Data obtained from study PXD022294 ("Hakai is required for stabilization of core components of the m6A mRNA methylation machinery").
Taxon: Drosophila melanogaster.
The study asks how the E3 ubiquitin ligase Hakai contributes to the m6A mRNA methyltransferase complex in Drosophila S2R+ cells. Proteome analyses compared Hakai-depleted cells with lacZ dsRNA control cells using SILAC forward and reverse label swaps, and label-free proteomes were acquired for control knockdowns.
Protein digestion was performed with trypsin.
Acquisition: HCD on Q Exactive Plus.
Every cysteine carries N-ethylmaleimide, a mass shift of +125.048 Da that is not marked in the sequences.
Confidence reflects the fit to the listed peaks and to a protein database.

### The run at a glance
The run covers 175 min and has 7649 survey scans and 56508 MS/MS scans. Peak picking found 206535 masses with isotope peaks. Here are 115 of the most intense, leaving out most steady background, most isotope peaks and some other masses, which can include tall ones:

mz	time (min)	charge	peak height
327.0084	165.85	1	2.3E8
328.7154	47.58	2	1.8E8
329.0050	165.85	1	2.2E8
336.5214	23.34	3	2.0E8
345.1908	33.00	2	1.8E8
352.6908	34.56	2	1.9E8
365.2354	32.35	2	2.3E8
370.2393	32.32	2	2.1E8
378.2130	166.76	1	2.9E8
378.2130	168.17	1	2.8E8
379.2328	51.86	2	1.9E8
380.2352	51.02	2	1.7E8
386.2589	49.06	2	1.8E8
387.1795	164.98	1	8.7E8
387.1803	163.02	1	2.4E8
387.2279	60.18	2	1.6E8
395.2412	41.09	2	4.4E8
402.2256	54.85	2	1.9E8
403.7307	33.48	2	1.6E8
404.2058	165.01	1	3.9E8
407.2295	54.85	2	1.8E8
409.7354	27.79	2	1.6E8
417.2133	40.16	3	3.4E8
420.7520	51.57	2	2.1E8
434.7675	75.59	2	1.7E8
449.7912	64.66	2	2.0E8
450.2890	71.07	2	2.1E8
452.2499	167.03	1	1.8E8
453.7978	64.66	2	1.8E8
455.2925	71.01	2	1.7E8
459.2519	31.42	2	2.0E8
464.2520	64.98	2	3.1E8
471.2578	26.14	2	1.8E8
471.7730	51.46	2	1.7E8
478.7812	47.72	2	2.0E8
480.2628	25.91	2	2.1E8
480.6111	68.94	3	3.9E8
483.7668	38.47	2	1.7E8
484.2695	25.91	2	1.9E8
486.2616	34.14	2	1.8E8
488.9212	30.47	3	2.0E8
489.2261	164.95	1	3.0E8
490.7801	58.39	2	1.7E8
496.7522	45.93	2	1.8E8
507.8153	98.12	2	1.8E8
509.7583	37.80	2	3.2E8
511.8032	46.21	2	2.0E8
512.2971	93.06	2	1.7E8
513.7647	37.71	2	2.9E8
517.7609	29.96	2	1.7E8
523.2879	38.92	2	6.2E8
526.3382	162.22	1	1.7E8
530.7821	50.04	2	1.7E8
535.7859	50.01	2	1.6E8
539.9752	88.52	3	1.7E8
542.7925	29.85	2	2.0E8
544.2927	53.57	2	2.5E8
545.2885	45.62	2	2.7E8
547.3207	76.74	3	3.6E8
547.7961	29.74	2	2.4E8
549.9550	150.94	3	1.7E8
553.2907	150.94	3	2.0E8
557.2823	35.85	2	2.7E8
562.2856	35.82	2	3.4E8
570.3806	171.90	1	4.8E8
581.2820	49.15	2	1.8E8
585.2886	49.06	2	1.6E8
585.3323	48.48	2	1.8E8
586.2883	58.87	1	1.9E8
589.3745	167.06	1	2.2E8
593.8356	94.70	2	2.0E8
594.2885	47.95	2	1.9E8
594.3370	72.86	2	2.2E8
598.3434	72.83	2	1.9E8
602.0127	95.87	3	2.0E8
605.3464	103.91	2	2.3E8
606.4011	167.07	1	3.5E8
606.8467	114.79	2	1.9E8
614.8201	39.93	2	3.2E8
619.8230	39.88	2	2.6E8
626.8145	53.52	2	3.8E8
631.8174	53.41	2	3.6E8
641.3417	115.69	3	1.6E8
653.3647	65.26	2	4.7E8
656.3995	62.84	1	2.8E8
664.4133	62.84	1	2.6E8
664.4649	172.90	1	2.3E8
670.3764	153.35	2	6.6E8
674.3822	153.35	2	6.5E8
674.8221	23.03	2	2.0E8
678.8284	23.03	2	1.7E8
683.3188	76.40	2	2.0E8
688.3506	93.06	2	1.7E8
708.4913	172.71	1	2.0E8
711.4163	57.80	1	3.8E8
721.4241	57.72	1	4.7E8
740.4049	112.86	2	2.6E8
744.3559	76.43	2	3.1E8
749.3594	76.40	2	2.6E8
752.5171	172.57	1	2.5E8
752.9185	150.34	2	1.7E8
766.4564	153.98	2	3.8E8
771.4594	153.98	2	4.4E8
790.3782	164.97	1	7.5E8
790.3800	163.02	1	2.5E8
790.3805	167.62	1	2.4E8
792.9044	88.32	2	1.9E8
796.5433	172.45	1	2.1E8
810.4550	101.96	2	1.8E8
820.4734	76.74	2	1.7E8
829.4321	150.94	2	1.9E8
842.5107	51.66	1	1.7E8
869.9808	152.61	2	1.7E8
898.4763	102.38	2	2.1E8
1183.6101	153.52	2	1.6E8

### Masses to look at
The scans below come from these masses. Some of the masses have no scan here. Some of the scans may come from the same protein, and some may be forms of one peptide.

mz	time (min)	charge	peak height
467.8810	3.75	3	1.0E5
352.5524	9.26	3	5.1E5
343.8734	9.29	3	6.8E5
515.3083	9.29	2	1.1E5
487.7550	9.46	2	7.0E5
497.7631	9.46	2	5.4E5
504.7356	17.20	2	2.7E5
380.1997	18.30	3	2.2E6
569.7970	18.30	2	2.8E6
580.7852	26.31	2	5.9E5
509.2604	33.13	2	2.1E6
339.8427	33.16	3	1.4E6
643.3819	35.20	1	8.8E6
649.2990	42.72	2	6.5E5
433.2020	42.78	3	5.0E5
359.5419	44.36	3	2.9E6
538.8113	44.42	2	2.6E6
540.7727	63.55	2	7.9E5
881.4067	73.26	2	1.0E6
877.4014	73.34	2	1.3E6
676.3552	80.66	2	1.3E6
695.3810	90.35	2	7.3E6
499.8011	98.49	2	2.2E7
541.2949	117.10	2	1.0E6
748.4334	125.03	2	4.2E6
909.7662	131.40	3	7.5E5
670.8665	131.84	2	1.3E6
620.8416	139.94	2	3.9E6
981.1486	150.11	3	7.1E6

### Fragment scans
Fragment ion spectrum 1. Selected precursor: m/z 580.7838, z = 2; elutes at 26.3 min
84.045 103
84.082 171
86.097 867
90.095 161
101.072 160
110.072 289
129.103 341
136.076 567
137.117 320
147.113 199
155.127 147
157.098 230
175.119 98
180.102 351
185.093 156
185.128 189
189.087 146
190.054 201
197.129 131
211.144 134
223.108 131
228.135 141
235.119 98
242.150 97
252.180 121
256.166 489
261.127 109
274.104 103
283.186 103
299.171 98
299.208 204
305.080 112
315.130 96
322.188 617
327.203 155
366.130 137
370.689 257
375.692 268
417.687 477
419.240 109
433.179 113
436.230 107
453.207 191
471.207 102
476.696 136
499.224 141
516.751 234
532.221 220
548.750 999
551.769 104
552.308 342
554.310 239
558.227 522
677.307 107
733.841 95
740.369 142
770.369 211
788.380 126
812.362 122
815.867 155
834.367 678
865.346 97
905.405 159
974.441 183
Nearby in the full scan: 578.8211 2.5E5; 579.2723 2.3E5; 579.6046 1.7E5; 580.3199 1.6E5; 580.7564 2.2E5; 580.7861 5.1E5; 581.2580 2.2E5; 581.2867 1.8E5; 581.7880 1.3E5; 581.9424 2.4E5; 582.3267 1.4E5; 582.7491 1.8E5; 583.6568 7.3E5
Fragment annotation:
147.11: y(1)
834.37: y(7)
417.69: y(7)²⁺
905.41: y(8)
453.21: y(8)²⁺
157.10: b(2)
256.17: b(3)
327.20: b(4)
770.37: y(7)-CH4SO
129.10: a(2)
299.21: a(4)
228.14: int(GVA)
84.05: Imm-E-H2O
84.08: Imm-K-NH3
101.07: Imm-Q
ID: VGVAPQEDAM[Oxidation]K, about even

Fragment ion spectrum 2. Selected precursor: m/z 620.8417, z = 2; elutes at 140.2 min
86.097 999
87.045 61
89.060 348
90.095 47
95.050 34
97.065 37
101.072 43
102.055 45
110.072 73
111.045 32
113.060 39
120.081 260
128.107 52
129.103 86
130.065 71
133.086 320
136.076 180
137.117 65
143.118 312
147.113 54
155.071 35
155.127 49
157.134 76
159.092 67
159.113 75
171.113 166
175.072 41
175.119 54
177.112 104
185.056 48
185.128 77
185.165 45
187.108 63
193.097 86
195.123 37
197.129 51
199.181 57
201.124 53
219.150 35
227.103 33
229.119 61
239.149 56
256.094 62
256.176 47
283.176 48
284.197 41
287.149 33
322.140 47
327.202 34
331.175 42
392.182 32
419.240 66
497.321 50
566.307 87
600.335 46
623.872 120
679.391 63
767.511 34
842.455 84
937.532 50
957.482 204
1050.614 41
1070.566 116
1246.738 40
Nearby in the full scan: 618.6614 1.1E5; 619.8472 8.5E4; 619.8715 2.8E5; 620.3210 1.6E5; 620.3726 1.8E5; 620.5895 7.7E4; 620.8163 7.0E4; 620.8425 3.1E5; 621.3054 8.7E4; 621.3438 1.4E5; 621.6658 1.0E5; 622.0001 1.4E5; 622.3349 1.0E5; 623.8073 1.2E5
Fragment annotation: no assignments
ID: not identified

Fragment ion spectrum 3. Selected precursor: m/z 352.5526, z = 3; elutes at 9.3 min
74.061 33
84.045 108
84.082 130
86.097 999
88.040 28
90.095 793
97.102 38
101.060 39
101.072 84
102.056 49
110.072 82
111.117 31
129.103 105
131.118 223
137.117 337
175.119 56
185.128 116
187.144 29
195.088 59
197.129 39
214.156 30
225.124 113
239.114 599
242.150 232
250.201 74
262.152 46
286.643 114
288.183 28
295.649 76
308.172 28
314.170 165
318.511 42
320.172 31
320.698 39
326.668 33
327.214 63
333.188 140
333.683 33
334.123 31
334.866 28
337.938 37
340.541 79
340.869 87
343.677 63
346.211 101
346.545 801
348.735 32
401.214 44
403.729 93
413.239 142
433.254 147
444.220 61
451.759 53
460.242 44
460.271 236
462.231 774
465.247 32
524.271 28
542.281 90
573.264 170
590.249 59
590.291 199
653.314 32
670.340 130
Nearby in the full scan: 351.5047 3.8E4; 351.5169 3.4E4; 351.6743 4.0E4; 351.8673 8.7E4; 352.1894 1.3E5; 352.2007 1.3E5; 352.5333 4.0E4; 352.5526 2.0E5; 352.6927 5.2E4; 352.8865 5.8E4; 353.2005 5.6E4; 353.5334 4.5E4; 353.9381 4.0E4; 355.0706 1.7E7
Fragment annotation:
185.13: y(1)
314.17: y(2)
413.24: y(3)
542.28: y(4)
670.34: y(5)
403.73: y(6)²⁺
460.27: y(7)²⁺
250.20: b(2)
524.27: y(4)-H2O
653.31: y(5)-NH3
326.67: y(5)-H2O²⁺
451.76: y(7)-NH3²⁺
84.05: Imm-E-H2O
86.10: Imm-L/I
101.07: Imm-Q
102.06: Imm-E
ID: K[Label:13C(6)15N(2)]LK[Label:13C(6)15N(2)]QEVER[Label:13C(6)15N(4)], almost certain

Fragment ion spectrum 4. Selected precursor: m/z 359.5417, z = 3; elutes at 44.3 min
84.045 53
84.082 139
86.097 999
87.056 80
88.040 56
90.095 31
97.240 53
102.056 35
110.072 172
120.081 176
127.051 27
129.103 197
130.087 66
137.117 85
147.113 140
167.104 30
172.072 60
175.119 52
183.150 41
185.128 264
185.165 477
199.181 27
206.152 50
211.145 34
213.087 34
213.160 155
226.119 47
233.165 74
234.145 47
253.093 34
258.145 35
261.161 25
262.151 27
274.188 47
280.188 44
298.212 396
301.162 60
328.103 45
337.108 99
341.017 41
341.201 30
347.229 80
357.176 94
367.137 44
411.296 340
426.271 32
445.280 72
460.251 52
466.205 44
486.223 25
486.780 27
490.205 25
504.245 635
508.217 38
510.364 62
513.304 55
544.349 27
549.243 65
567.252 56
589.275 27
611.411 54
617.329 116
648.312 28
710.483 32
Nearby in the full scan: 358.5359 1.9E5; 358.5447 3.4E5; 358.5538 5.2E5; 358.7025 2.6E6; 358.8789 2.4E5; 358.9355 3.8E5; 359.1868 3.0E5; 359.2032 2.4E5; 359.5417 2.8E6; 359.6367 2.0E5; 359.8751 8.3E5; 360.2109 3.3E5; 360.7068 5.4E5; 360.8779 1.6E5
Fragment annotation:
185.13: y(1)
298.21: y(2)
411.30: y(3)
206.15: y(3)²⁺
510.36: y(4)
611.41: y(5)
710.48: y(6)
367.14: b(3)
466.21: b(4)
567.25: b(5)
347.23: y(6)-NH3²⁺
549.24: b(5)-H2O
648.31: b(6)-H2O
87.06: a(1)
185.17: int(VI-CO)
213.16: int(VI)
253.09: int(DH)
86.10: Imm-L/I
88.04: Imm-D
110.07: Imm-H
ID: NDHVTVILR[Label:13C(6)15N(4)], almost certain

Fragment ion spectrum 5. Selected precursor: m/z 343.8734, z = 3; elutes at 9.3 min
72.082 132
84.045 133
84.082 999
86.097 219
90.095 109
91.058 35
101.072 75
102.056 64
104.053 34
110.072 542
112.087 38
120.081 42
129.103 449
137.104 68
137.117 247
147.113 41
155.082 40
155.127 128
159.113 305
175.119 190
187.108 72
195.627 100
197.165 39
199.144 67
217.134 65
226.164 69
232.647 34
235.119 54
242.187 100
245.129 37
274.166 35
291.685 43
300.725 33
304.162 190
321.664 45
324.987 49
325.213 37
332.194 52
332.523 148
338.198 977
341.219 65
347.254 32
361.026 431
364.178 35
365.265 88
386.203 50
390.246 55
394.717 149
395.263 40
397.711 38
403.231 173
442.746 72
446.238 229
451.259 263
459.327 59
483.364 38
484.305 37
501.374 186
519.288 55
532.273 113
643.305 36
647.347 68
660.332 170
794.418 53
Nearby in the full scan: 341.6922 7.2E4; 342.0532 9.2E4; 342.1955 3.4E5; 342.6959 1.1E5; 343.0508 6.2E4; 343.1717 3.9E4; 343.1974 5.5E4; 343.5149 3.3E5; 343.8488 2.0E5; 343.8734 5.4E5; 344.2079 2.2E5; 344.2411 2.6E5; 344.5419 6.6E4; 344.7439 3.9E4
Fragment annotation:
175.12: y(1)
304.16: y(2)
403.23: y(3)
532.27: y(4)
660.33: y(5)
394.72: y(6)²⁺
451.26: y(7)²⁺
242.19: b(2)
386.20: y(3)-NH3
643.31: y(5)-NH3
321.66: y(5)-H2O²⁺
442.75: y(7)-NH3²⁺
338.20: p-NH3³⁺
72.08: Imm-V
84.05: Imm-E-H2O
84.08: Imm-K-NH3
86.10: Imm-L/I
101.07: Imm-Q
102.06: Imm-E
112.09: Imm-R-NH3
ID: KLKQEVER, almost certain
Apparently also in the isolation window: HPFQESKR/3 at m/z 343.51, with b(2) 235.12, y(3) 390.25, y(4) 519.29, y(5) 647.35, y(6) 794.42

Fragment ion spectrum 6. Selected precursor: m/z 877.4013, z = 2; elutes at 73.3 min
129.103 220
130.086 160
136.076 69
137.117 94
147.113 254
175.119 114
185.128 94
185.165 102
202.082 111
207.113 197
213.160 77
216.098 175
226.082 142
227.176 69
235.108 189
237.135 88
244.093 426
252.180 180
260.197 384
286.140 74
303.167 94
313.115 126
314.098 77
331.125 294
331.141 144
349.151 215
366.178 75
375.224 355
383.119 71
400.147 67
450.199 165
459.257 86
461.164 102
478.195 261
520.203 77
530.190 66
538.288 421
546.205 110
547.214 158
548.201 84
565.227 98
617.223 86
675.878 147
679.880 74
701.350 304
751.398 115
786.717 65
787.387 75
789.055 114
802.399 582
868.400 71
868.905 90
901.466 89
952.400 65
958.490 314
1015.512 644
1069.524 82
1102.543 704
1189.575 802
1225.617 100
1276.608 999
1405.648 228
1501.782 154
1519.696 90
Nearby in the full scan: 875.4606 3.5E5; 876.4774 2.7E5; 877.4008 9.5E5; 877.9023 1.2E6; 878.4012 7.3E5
Fragment annotation:
147.11: y(1)
260.20: y(2)
375.22: y(3)
538.29: y(4)
701.35: y(5)
802.40: y(6)
901.47: y(7)
958.49: y(8)
1015.51: y(9)
1102.54: y(10)
1189.58: y(11)
1276.61: y(12)
1405.65: y(13)
1519.70: y(14)
235.11: b(2)
349.15: b(3)
478.20: b(4)
565.23: b(5)
952.40: b(10)
129.10: y(1)-H2O
130.09: y(1)-NH3
331.14: b(3)-H2O
461.16: b(4)-NH3
547.21: b(5)-H2O
548.20: b(5)-NH3
207.11: a(2)
450.20: a(4)
868.40: p-H2O²⁺
202.08: int(SN)
216.10: int(NE-CO)
226.08: int(NE-H2O)
244.09: int(NE)
313.12: int(SNE-H2O)
331.13: int(SNE)
136.08: Imm-Y
868.91: p-H2O²⁺ 13C
ID: FSNESSSGGVTYYDIK, almost certain

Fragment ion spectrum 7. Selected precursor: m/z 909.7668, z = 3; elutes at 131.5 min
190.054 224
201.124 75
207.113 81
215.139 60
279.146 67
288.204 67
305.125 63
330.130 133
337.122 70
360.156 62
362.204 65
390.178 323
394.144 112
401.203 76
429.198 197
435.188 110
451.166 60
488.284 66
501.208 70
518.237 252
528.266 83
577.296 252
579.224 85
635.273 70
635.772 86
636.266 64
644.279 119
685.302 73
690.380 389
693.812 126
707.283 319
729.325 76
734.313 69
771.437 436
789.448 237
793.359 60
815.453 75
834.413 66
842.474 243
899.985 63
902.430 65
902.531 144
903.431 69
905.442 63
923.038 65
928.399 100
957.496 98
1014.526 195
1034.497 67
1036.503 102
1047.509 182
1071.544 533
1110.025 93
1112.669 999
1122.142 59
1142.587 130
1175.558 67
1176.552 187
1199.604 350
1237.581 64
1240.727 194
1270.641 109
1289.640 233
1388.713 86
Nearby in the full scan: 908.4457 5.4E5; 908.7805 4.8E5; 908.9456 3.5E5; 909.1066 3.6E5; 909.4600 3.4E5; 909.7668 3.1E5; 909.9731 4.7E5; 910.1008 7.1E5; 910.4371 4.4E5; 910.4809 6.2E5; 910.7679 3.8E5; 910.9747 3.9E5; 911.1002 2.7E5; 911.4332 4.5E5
Fragment annotation:
288.20: y(2)
488.28: y(4)
771.44: y(7)
842.47: y(8)
957.50: y(9)
1014.53: y(10)
1071.54: y(11)
1142.59: y(12)
1199.60: y(13)
1270.64: y(14)
928.40: b(7)
644.28: b(10)²⁺
693.81: b(11)²⁺
729.33: b(12)²⁺
793.36: b(14)²⁺
635.27: b(10)-H2O²⁺
685.30: b(11)-NH3²⁺
360.16: int(PFD)
635.77: b(10)-H2O²⁺ 13C
ID: QSEWM[Oxidation]HLPFDVAAGAGGDAPSVAELR, almost certain

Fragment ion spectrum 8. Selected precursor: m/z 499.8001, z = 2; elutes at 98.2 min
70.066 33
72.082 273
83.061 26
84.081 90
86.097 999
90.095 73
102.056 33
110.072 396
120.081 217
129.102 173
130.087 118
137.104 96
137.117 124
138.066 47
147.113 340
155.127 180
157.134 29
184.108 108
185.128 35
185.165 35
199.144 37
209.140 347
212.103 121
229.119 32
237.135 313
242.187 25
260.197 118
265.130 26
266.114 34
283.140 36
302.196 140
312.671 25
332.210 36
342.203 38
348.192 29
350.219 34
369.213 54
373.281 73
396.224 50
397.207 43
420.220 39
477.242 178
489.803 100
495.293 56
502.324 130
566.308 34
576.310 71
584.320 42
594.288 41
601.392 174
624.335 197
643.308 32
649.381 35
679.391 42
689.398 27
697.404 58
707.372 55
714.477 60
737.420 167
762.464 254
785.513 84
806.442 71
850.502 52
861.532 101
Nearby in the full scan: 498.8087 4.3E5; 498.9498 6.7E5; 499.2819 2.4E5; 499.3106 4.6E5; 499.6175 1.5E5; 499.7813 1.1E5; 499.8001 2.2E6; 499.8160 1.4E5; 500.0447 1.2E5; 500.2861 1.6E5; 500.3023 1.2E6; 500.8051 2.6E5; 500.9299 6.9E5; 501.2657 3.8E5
Fragment annotation: no assignments
ID: unknown

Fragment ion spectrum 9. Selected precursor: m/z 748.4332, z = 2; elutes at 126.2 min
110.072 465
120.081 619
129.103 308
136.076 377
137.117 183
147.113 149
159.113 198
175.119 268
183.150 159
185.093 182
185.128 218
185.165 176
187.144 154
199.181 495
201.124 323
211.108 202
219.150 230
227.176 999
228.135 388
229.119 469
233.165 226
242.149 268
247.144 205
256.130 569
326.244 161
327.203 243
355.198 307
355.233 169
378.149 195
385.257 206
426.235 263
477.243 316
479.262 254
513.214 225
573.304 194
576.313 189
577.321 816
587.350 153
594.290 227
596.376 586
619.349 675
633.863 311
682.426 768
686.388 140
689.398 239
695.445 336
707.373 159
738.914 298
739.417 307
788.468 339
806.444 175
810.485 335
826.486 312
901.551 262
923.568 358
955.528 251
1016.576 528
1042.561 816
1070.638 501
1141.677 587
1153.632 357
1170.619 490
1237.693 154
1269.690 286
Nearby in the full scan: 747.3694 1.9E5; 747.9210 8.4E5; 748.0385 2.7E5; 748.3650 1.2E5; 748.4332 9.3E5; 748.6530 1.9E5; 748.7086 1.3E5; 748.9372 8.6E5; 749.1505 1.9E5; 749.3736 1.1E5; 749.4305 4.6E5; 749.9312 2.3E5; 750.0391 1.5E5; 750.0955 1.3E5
Fragment annotation:
175.12: y(1)
385.26: y(3)
682.43: y(6)
810.49: y(7)
923.57: y(8)
1070.64: y(9)
1141.68: y(10)
185.09: b(2)
256.13: b(3)
355.20: b(4)
426.24: b(5)
573.30: b(6)
686.39: b(7)
228.14: a(3)
327.20: a(4)
242.15: int(AVA)
120.08: Imm-F
ID: SPAVAFLQPSIPLR, highly likely

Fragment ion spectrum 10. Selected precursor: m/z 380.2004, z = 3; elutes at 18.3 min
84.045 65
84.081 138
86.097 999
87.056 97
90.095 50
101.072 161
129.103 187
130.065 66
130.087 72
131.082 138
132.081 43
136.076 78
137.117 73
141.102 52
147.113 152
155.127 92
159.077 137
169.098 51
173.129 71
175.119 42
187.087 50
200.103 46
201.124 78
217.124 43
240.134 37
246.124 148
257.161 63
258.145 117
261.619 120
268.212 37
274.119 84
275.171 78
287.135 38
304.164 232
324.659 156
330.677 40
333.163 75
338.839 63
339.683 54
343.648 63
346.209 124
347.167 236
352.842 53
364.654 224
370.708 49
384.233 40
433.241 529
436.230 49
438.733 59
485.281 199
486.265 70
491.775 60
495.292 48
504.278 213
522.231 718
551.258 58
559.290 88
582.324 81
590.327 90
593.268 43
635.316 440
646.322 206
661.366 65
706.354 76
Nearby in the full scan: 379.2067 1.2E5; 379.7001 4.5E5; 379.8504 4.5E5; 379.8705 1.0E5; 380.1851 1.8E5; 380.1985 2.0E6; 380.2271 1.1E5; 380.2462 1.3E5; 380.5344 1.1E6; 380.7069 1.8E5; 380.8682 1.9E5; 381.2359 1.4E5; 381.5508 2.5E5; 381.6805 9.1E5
Fragment annotation:
147.11: y(1)
275.17: y(2)
346.21: y(3)
433.24: y(4)
217.12: y(4)²⁺
504.28: y(5)
522.23: b(4)
261.62: b(4)²⁺
635.32: b(5)
706.35: b(6)
129.10: y(1)-H2O
130.09: y(1)-NH3
257.16: y(2)-H2O
258.15: y(2)-NH3
486.27: y(5)-H2O
131.08: int(AS-CO)
159.08: int(AS)
200.10: int(AQ)
287.14: int(SAQ)
84.05: Imm-Q-NH3
84.08: Imm-K-NH3
86.10: Imm-L/I
101.07: Imm-Q
136.08: Imm-Y
ID: YRSDLASAQK, almost certain

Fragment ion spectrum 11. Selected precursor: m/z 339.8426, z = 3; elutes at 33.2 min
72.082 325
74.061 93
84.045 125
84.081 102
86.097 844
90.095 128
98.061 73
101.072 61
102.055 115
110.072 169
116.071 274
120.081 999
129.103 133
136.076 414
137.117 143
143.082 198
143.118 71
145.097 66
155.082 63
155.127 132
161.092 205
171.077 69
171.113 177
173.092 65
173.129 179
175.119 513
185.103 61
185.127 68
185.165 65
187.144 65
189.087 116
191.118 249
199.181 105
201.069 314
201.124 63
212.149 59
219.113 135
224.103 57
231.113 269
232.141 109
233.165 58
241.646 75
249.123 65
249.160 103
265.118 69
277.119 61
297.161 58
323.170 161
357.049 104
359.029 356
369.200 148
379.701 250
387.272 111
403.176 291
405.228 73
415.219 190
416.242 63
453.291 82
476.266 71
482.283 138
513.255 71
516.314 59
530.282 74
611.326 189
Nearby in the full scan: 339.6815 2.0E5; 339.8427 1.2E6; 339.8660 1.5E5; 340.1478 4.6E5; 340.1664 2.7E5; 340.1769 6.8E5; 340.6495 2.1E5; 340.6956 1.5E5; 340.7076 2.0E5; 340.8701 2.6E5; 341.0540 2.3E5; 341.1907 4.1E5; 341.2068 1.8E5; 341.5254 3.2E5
Fragment annotation:
175.12: y(1)
232.14: y(2)
369.20: y(3)
185.10: y(3)²⁺
482.28: y(4)
241.65: y(4)²⁺
611.33: y(5)
379.70: y(6)²⁺
415.22: y(7)²⁺
189.09: b(2)
297.16: y(5)-H2O²⁺
171.08: b(2)-H2O
161.09: a(2)
74.06: Imm-T
84.05: Imm-E-H2O
86.10: Imm-L/I
102.06: Imm-E
110.07: Imm-H
120.08: Imm-F
ID: STAFELHGR, almost certain

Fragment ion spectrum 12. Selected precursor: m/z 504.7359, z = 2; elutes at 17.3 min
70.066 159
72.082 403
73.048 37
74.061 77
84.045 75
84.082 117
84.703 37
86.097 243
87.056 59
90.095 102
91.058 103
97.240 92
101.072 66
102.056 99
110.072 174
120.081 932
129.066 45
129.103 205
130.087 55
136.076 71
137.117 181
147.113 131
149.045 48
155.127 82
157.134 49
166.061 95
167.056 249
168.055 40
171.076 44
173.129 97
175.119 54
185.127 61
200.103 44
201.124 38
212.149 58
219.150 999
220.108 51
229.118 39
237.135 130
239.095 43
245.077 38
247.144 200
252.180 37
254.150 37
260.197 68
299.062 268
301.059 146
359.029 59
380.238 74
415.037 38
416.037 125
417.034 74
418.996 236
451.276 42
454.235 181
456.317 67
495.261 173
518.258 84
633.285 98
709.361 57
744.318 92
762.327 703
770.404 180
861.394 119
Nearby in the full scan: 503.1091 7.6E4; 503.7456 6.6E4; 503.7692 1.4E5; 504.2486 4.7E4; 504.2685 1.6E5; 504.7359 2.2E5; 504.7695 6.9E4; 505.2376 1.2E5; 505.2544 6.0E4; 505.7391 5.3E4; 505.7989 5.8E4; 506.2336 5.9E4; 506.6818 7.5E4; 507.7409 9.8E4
Fragment annotation:
147.11: y(1)
518.26: y(4)
633.29: y(5)
762.33: y(6)
861.39: y(7)
247.14: b(2)
129.10: y(1)-H2O
130.09: y(1)-NH3
744.32: y(6)-H2O
219.15: a(2)
201.12: int(VE-CO)
229.12: int(VE)
245.08: int(ED)
72.08: Imm-V
84.05: Imm-E-H2O
84.08: Imm-K-NH3
87.06: Imm-N
101.07: Imm-Q
102.06: Imm-E
120.08: Imm-F
ID: FVEDNQEK, almost certain

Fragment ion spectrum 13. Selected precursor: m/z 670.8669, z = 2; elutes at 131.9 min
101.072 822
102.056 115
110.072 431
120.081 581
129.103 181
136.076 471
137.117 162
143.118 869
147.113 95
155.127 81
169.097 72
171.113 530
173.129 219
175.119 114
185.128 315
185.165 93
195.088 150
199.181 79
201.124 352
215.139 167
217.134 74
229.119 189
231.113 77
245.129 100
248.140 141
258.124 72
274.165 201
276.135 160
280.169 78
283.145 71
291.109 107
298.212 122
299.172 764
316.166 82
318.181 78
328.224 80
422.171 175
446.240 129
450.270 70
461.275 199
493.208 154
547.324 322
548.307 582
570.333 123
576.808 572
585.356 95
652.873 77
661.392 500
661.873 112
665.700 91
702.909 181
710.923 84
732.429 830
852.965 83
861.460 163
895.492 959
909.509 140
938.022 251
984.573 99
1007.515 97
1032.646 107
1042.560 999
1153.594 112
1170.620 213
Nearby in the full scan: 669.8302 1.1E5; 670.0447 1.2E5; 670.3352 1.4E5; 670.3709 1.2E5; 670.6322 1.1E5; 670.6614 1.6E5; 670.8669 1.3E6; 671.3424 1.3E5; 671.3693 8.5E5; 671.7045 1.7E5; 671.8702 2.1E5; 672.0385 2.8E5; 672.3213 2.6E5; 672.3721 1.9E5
Fragment annotation: no assignments
ID: unidentified

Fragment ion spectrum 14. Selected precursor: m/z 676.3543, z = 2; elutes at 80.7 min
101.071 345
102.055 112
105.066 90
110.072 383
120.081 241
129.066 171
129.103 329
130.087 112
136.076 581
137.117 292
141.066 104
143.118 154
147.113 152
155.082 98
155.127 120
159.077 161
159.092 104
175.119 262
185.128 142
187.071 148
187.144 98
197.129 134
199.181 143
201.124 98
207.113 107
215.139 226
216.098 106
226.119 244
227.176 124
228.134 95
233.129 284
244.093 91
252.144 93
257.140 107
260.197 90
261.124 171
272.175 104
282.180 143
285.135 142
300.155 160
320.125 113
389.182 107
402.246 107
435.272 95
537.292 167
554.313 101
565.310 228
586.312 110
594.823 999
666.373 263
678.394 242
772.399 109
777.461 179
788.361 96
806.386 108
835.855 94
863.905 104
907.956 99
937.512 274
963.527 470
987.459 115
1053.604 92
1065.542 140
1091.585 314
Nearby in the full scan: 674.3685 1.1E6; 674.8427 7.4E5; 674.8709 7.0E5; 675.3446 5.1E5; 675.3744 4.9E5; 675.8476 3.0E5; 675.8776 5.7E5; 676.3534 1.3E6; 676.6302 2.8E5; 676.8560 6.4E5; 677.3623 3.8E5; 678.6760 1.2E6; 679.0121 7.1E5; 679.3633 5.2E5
Fragment annotation:
175.12: y(1)
402.25: y(3)
565.31: y(4)
678.39: y(5)
777.46: y(6)
963.53: y(8)
1091.59: y(9)
594.82: y(10)²⁺
261.12: b(2)
389.18: b(3)
537.29: y(9)-H2O²⁺
586.31: y(10)-NH3²⁺
233.13: a(2)
101.07: Imm-Q
102.06: Imm-E
136.08: Imm-Y
ID: YPQGEVLYLNR, almost certain

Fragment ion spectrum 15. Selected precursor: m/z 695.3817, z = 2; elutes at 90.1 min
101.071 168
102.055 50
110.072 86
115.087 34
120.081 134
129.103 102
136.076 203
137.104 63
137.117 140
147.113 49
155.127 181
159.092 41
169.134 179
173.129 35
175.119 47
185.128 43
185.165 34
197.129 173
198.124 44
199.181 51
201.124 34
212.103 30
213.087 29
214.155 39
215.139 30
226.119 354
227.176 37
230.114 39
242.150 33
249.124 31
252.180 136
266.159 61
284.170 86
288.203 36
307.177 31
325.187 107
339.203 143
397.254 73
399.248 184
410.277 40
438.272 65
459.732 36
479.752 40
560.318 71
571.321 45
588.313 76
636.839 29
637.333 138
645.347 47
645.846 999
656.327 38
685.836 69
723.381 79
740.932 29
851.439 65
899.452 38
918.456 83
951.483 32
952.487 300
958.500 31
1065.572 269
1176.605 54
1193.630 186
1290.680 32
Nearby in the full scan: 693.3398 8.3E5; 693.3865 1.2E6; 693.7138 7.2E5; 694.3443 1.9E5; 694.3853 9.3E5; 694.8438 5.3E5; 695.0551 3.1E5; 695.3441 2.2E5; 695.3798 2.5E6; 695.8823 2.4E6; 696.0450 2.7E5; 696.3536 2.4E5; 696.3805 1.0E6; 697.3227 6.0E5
Fragment annotation:
155.13: y(1)
284.17: y(2)
397.25: y(3)
560.32: y(4)
723.38: y(5)
851.44: y(6)
952.49: y(7)
1065.57: y(8)
1193.63: y(9)
1290.68: y(10)
645.85: y(10)²⁺
197.13: b(2)
325.19: b(3)
438.27: b(4)
137.12: y(1)-H2O
266.16: y(2)-H2O
1176.61: y(9)-NH3
588.31: y(9)-H2O²⁺
636.84: y(10)-H2O²⁺
637.33: y(10)-NH3²⁺
307.18: b(3)-H2O
169.13: a(2)
410.28: a(4)
198.12: int(PQ-CO)
212.10: int(TQ-H2O)
214.16: int(QI-CO)
215.14: int(IT)
226.12: int(PQ)
230.11: int(TQ)
242.15: int(QI)
339.20: int(PQI)
101.07: Imm-Q
102.06: Imm-E
136.08: Imm-Y
ID: VPQITQYYLEK[Label:13C(6)15N(2)], almost certain

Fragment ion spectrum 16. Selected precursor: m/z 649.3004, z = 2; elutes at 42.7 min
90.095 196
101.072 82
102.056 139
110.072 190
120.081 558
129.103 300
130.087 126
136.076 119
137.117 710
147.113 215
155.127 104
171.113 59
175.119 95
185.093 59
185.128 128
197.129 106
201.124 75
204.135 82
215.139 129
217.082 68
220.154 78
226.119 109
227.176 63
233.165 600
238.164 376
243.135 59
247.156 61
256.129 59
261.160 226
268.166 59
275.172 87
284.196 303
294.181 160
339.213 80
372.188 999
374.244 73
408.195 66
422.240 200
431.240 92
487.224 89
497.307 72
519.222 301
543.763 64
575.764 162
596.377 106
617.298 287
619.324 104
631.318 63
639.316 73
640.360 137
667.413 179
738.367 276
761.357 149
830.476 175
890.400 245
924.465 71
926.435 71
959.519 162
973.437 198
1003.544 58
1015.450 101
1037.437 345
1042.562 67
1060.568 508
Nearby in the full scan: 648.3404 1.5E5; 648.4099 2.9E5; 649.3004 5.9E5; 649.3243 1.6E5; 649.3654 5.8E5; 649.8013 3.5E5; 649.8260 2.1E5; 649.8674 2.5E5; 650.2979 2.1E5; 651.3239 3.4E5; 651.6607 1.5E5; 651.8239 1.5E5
Fragment annotation:
147.11: y(1)
294.18: y(2)
431.24: y(3)
761.36: y(6)
890.40: y(7)
1037.44: y(8)
519.22: y(8)²⁺
575.76: y(9)²⁺
261.16: b(2)
408.20: b(3)
129.10: y(1)-H2O
130.09: y(1)-NH3
973.44: y(8)-CH4SO
487.22: y(8)-CH4SO²⁺
543.76: y(9)-CH4SO²⁺
233.17: a(2)
617.30: p-CH4SO²⁺
102.06: Imm-E
110.07: Imm-H
120.08: Imm-F
ID: FLM[Oxidation]ENSEHFK, almost certain

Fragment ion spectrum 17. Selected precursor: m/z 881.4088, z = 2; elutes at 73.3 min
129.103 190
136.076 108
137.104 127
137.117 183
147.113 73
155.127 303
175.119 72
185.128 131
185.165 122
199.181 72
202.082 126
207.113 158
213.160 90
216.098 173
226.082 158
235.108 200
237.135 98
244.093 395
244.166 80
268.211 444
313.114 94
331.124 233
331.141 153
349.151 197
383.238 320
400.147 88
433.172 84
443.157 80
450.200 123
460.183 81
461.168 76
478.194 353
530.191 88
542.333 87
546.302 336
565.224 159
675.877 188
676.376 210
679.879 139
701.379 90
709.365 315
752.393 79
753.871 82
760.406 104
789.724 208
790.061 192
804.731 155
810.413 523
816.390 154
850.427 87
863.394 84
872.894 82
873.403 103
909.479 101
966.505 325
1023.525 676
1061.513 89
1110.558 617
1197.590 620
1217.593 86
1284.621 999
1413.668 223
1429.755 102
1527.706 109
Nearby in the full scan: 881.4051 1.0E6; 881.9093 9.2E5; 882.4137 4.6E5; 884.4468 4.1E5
Against scan 6, this peptide measures about 8.02 Da heavier. Recurring here: that scan's b(2), b(3), b(4) and b(5). Shifted by that mass: scan 6's y(1) to 155.13, y(2) to 268.21, y(3) to 383.24, y(4) to 546.30, y(5) to 709.37.
Fragment annotation:
155.13: y(1)
268.21: y(2)
383.24: y(3)
546.30: y(4)
709.37: y(5)
810.41: y(6)
909.48: y(7)
966.51: y(8)
1023.53: y(9)
1110.56: y(10)
1197.59: y(11)
1284.62: y(12)
1413.67: y(13)
1527.71: y(14)
235.11: b(2)
349.15: b(3)
478.19: b(4)
565.22: b(5)
137.12: y(1)-H2O
331.14: b(3)-H2O
460.18: b(4)-H2O
461.17: b(4)-NH3
207.11: a(2)
450.20: a(4)
872.89: p-NH3²⁺
202.08: int(SN)
216.10: int(NE-CO)
226.08: int(NE-H2O)
244.09: int(NE)
313.11: int(SNE-H2O)
331.12: int(SNE)
136.08: Imm-Y
873.40: p-NH3²⁺ 13C
ID: FSNESSSGGVTYYDIK[Label:13C(6)15N(2)], almost certain

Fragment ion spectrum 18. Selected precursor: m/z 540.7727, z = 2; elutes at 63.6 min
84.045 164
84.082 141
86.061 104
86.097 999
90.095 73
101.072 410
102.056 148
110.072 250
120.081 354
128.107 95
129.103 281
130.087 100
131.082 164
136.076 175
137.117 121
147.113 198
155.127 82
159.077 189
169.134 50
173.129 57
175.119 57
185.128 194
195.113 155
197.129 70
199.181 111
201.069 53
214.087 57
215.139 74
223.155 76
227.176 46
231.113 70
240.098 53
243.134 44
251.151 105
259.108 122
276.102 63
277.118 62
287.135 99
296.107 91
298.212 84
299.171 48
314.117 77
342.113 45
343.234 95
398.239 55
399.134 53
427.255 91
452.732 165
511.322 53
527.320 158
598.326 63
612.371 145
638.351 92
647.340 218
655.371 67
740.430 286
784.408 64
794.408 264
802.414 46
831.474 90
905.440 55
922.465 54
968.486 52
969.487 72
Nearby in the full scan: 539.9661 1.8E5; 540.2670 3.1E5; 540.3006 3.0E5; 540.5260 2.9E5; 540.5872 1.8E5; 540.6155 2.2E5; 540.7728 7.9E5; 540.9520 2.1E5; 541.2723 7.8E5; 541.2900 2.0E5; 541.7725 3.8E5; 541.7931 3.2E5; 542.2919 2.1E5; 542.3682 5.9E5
Fragment annotation:
185.13: y(1)
298.21: y(2)
427.26: y(3)
647.34: y(5)
794.41: y(6)
922.47: y(7)
159.08: b(2)
287.14: b(3)
905.44: y(7)-NH3
452.73: y(7)-H2O²⁺
131.08: a(2)
84.05: Imm-E-H2O
86.10: Imm-L/I
101.07: Imm-Q
102.06: Imm-E
120.08: Imm-F
136.08: Imm-Y
ID: SAQFGYEIR[Label:13C(6)15N(4)], almost certain

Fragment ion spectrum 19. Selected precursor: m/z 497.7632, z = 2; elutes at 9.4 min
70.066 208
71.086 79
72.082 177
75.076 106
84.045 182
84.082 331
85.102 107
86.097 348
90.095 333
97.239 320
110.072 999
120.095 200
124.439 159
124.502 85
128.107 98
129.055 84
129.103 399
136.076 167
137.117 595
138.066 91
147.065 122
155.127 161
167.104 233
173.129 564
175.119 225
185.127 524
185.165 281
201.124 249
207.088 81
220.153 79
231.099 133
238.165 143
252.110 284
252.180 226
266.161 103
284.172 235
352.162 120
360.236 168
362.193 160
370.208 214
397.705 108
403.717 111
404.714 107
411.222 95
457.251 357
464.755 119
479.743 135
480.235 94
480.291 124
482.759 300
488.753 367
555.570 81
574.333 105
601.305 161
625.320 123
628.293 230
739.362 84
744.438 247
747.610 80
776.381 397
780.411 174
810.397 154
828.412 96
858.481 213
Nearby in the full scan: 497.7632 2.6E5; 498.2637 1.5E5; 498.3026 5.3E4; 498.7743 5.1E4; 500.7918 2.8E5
Fragment annotation:
185.13: y(1)
370.21: y(3)
628.29: y(5)
397.71: y(6)²⁺
201.12: b(2)
625.32: b(5)
739.36: b(6)
810.40: b(7)
173.13: a(2)
488.75: p-H2O²⁺
84.05: Imm-E-H2O
86.10: Imm-L/I
ID: SIR[Label:13C(6)15N(4)]EENAR[Label:13C(6)15N(4)], almost certain

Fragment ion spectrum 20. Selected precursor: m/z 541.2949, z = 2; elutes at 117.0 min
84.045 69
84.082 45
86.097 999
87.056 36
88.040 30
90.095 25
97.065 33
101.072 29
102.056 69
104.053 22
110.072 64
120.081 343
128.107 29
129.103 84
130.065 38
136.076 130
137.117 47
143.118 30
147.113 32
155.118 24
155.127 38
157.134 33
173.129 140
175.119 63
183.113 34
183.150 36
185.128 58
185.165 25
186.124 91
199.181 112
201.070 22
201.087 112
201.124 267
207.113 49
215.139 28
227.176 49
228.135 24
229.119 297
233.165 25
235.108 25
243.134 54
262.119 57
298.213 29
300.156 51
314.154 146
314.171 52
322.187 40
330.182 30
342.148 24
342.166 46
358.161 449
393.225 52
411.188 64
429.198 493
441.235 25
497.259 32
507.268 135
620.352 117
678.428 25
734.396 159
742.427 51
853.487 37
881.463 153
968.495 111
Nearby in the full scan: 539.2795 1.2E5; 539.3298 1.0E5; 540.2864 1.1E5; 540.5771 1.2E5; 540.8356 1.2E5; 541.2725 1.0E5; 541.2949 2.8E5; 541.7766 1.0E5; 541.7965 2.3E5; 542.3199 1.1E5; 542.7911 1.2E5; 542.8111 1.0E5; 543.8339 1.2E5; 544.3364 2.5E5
Fragment annotation:
175.12: y(1)
322.19: y(2)
393.23: y(3)
507.27: y(4)
620.35: y(5)
734.40: y(6)
881.46: y(7)
441.24: y(7)²⁺
968.50: y(8)
201.12: b(2)
183.11: b(2)-H2O
330.18: b(3)-H2O
173.13: a(2)
207.11: int(SF-CO)
228.14: int(NL)
235.11: int(SF)
262.12: int(FN)
86.10: Imm-L/I
87.06: Imm-N
120.08: Imm-F
ID: LSFNLNAFR, almost certain

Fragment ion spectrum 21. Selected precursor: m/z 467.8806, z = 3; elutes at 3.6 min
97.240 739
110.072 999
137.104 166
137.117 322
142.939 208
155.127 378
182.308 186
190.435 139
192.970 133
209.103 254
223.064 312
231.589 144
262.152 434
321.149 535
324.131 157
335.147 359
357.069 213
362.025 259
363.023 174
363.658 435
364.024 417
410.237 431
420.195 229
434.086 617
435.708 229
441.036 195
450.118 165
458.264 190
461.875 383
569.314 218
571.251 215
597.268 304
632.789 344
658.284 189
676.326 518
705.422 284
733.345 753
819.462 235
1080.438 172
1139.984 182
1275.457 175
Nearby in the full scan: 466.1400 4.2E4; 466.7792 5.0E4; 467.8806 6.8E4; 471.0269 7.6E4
Fragment annotation:
262.15: y(2)
676.33: y(6)
733.35: y(7)
435.71: y(8)²⁺
597.27: y(11)²⁺
632.79: y(12)²⁺
209.10: b(2)
335.15: b(6)²⁺
363.66: b(7)²⁺
461.88: p-H2O³⁺
324.13: int(GHE)
110.07: Imm-H
ID: HAGHEHGPTSESR, almost certain

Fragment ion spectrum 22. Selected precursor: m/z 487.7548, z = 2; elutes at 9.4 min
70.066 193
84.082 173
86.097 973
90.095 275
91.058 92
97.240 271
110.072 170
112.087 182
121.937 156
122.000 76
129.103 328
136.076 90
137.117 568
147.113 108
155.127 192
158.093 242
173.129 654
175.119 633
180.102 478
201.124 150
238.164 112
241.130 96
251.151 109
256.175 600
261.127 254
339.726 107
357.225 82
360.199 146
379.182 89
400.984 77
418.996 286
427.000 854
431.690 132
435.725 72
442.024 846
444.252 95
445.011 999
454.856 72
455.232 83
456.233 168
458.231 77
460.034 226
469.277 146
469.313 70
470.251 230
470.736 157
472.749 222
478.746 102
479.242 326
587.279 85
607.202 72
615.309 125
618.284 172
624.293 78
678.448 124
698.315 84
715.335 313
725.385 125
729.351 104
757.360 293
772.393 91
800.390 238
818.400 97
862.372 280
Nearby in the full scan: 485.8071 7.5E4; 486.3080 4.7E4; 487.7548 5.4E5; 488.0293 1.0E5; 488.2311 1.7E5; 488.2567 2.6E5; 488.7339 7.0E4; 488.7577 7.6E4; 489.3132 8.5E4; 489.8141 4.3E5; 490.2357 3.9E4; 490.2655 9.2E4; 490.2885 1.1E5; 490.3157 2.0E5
Fragment annotation:
175.12: y(1)
360.20: y(3)
618.28: y(5)
201.12: b(2)
357.23: b(3)
615.31: b(5)
729.35: b(6)
800.39: b(7)
158.09: y(1)-NH3
757.36: y(6)-NH3
379.18: y(6)-NH3²⁺
435.73: y(7)-NH3²⁺
173.13: a(2)
772.39: a(7)
478.75: p-H2O²⁺
479.24: p-NH3²⁺
86.10: Imm-L/I
112.09: Imm-R-NH3
ID: SIREENAR, more likely than not

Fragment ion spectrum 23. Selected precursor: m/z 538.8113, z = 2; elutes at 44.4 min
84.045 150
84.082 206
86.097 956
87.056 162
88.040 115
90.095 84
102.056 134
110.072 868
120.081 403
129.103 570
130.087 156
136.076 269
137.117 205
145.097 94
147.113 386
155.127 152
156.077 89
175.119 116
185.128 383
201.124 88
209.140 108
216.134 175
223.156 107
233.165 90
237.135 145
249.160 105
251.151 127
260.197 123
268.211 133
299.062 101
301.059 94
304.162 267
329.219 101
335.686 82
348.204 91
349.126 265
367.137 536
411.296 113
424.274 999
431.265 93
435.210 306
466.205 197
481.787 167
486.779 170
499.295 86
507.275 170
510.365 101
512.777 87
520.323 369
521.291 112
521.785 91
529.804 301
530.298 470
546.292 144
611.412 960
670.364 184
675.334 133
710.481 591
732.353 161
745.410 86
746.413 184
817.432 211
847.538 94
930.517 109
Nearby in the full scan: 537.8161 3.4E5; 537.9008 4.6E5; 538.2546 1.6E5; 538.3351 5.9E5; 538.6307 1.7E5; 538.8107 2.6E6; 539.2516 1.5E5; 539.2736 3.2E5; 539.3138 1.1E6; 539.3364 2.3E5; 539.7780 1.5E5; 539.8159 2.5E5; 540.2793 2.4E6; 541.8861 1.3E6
The same neutral mass as scan 4, in a different charge state and at about the same time. The peaks in common include scan 4's b(3), b(4), y(1), y(3), y(4), y(5) and y(6).
Fragment annotation:
185.13: y(1)
411.30: y(3)
510.37: y(4)
611.41: y(5)
710.48: y(6)
847.54: y(7)
424.27: y(7)²⁺
481.79: y(8)²⁺
367.14: b(3)
466.21: b(4)
349.13: b(3)-H2O
87.06: a(1)
529.80: p-H2O²⁺
530.30: p-NH3²⁺
201.12: int(VT)
209.14: int(HV-CO)
237.14: int(HV)
86.10: Imm-L/I
88.04: Imm-D
110.07: Imm-H
ID: NDHVTVILR[Label:13C(6)15N(4)], almost certain

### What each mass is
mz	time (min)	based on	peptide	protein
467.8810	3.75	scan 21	HAGHEHGPTSESR	foi
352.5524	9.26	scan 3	K[Label:13C(6)15N(2)]LK[Label:13C(6)15N(2)]QEVER[Label:13C(6)15N(4)]	Ccdc6
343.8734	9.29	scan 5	KLKQEVER	Ccdc6
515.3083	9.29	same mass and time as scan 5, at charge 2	KLKQEVER	Ccdc6
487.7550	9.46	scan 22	SIREENAR (uncertain)	Ccdc6, if the peptide is right
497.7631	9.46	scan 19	SIR[Label:13C(6)15N(4)]EENAR[Label:13C(6)15N(4)]	Ccdc6
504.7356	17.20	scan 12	FVEDNQEK	AT17348p (Q29QC9)
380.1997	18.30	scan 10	YRSDLASAQK	Ccdc6
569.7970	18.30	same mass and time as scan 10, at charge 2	YRSDLASAQK	Ccdc6
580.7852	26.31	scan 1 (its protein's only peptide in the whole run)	VGVAPQEDAM[Oxidation]K (uncertain)	Exd2, if the peptide is right (rests on one peptide)
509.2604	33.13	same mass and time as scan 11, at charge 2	STAFELHGR	AT27758p (Q8IH93)
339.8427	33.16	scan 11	STAFELHGR	AT27758p (Q8IH93)
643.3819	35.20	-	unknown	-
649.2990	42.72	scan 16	FLM[Oxidation]ENSEHFK	AT27758p (Q8IH93)
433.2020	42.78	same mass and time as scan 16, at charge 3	FLM[Oxidation]ENSEHFK	AT27758p (Q8IH93)
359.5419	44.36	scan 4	NDHVTVILR[Label:13C(6)15N(4)]	foi
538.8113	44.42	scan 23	NDHVTVILR[Label:13C(6)15N(4)]	foi
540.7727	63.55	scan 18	SAQFGYEIR[Label:13C(6)15N(4)]	AT27758p (Q8IH93)
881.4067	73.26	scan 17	FSNESSSGGVTYYDIK[Label:13C(6)15N(2)]	SD03973p (Q7K490)
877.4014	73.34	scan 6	FSNESSSGGVTYYDIK	SD03973p (Q7K490)
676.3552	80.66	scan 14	YPQGEVLYLNR	AT17348p (Q29QC9)
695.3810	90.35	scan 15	VPQITQYYLEK[Label:13C(6)15N(2)]	foi
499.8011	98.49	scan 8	unknown	-
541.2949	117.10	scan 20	LSFNLNAFR	SD03973p (Q7K490)
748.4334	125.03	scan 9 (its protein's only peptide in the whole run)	SPAVAFLQPSIPLR	sip2 (rests on one peptide)
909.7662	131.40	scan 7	QSEWM[Oxidation]HLPFDVAAGAGGDAPSVAELR	foi
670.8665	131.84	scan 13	unknown	-
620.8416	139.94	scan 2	unknown	-
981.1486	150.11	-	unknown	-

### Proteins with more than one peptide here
- Scans 3, 5, 10 and 19: 3 peptides of AT08590p (Ccdc6, Q8IHE7). These scans cover residues 284-293, 308-315 and 319-326 of its 571 residues. Scan 22 may belong here too.
- Scans 4, 7, 15, 21 and 23: 4 peptides of Zinc transporter foi (foi, Q9VSL7). These scans cover residues 87-110, 408-433 and 509-517 of its 706 residues.
- Scans 6, 17 and 20: 2 peptides of SD03973p (Dmel\CG11807, Q7K490). These scans cover residues 18-33 and 219-227 of its 491 residues.
- Scans 11, 16 and 18: 3 peptides of AT27758p (CG2218, Q8IH93). These scans cover residues 79-87, 294-303 and 439-447 of its 486 residues.
- Scans 12 and 14: 2 peptides of AT17348p (Q29QC9). These scans cover residues 372-382 and 603-610 of its 628 residues.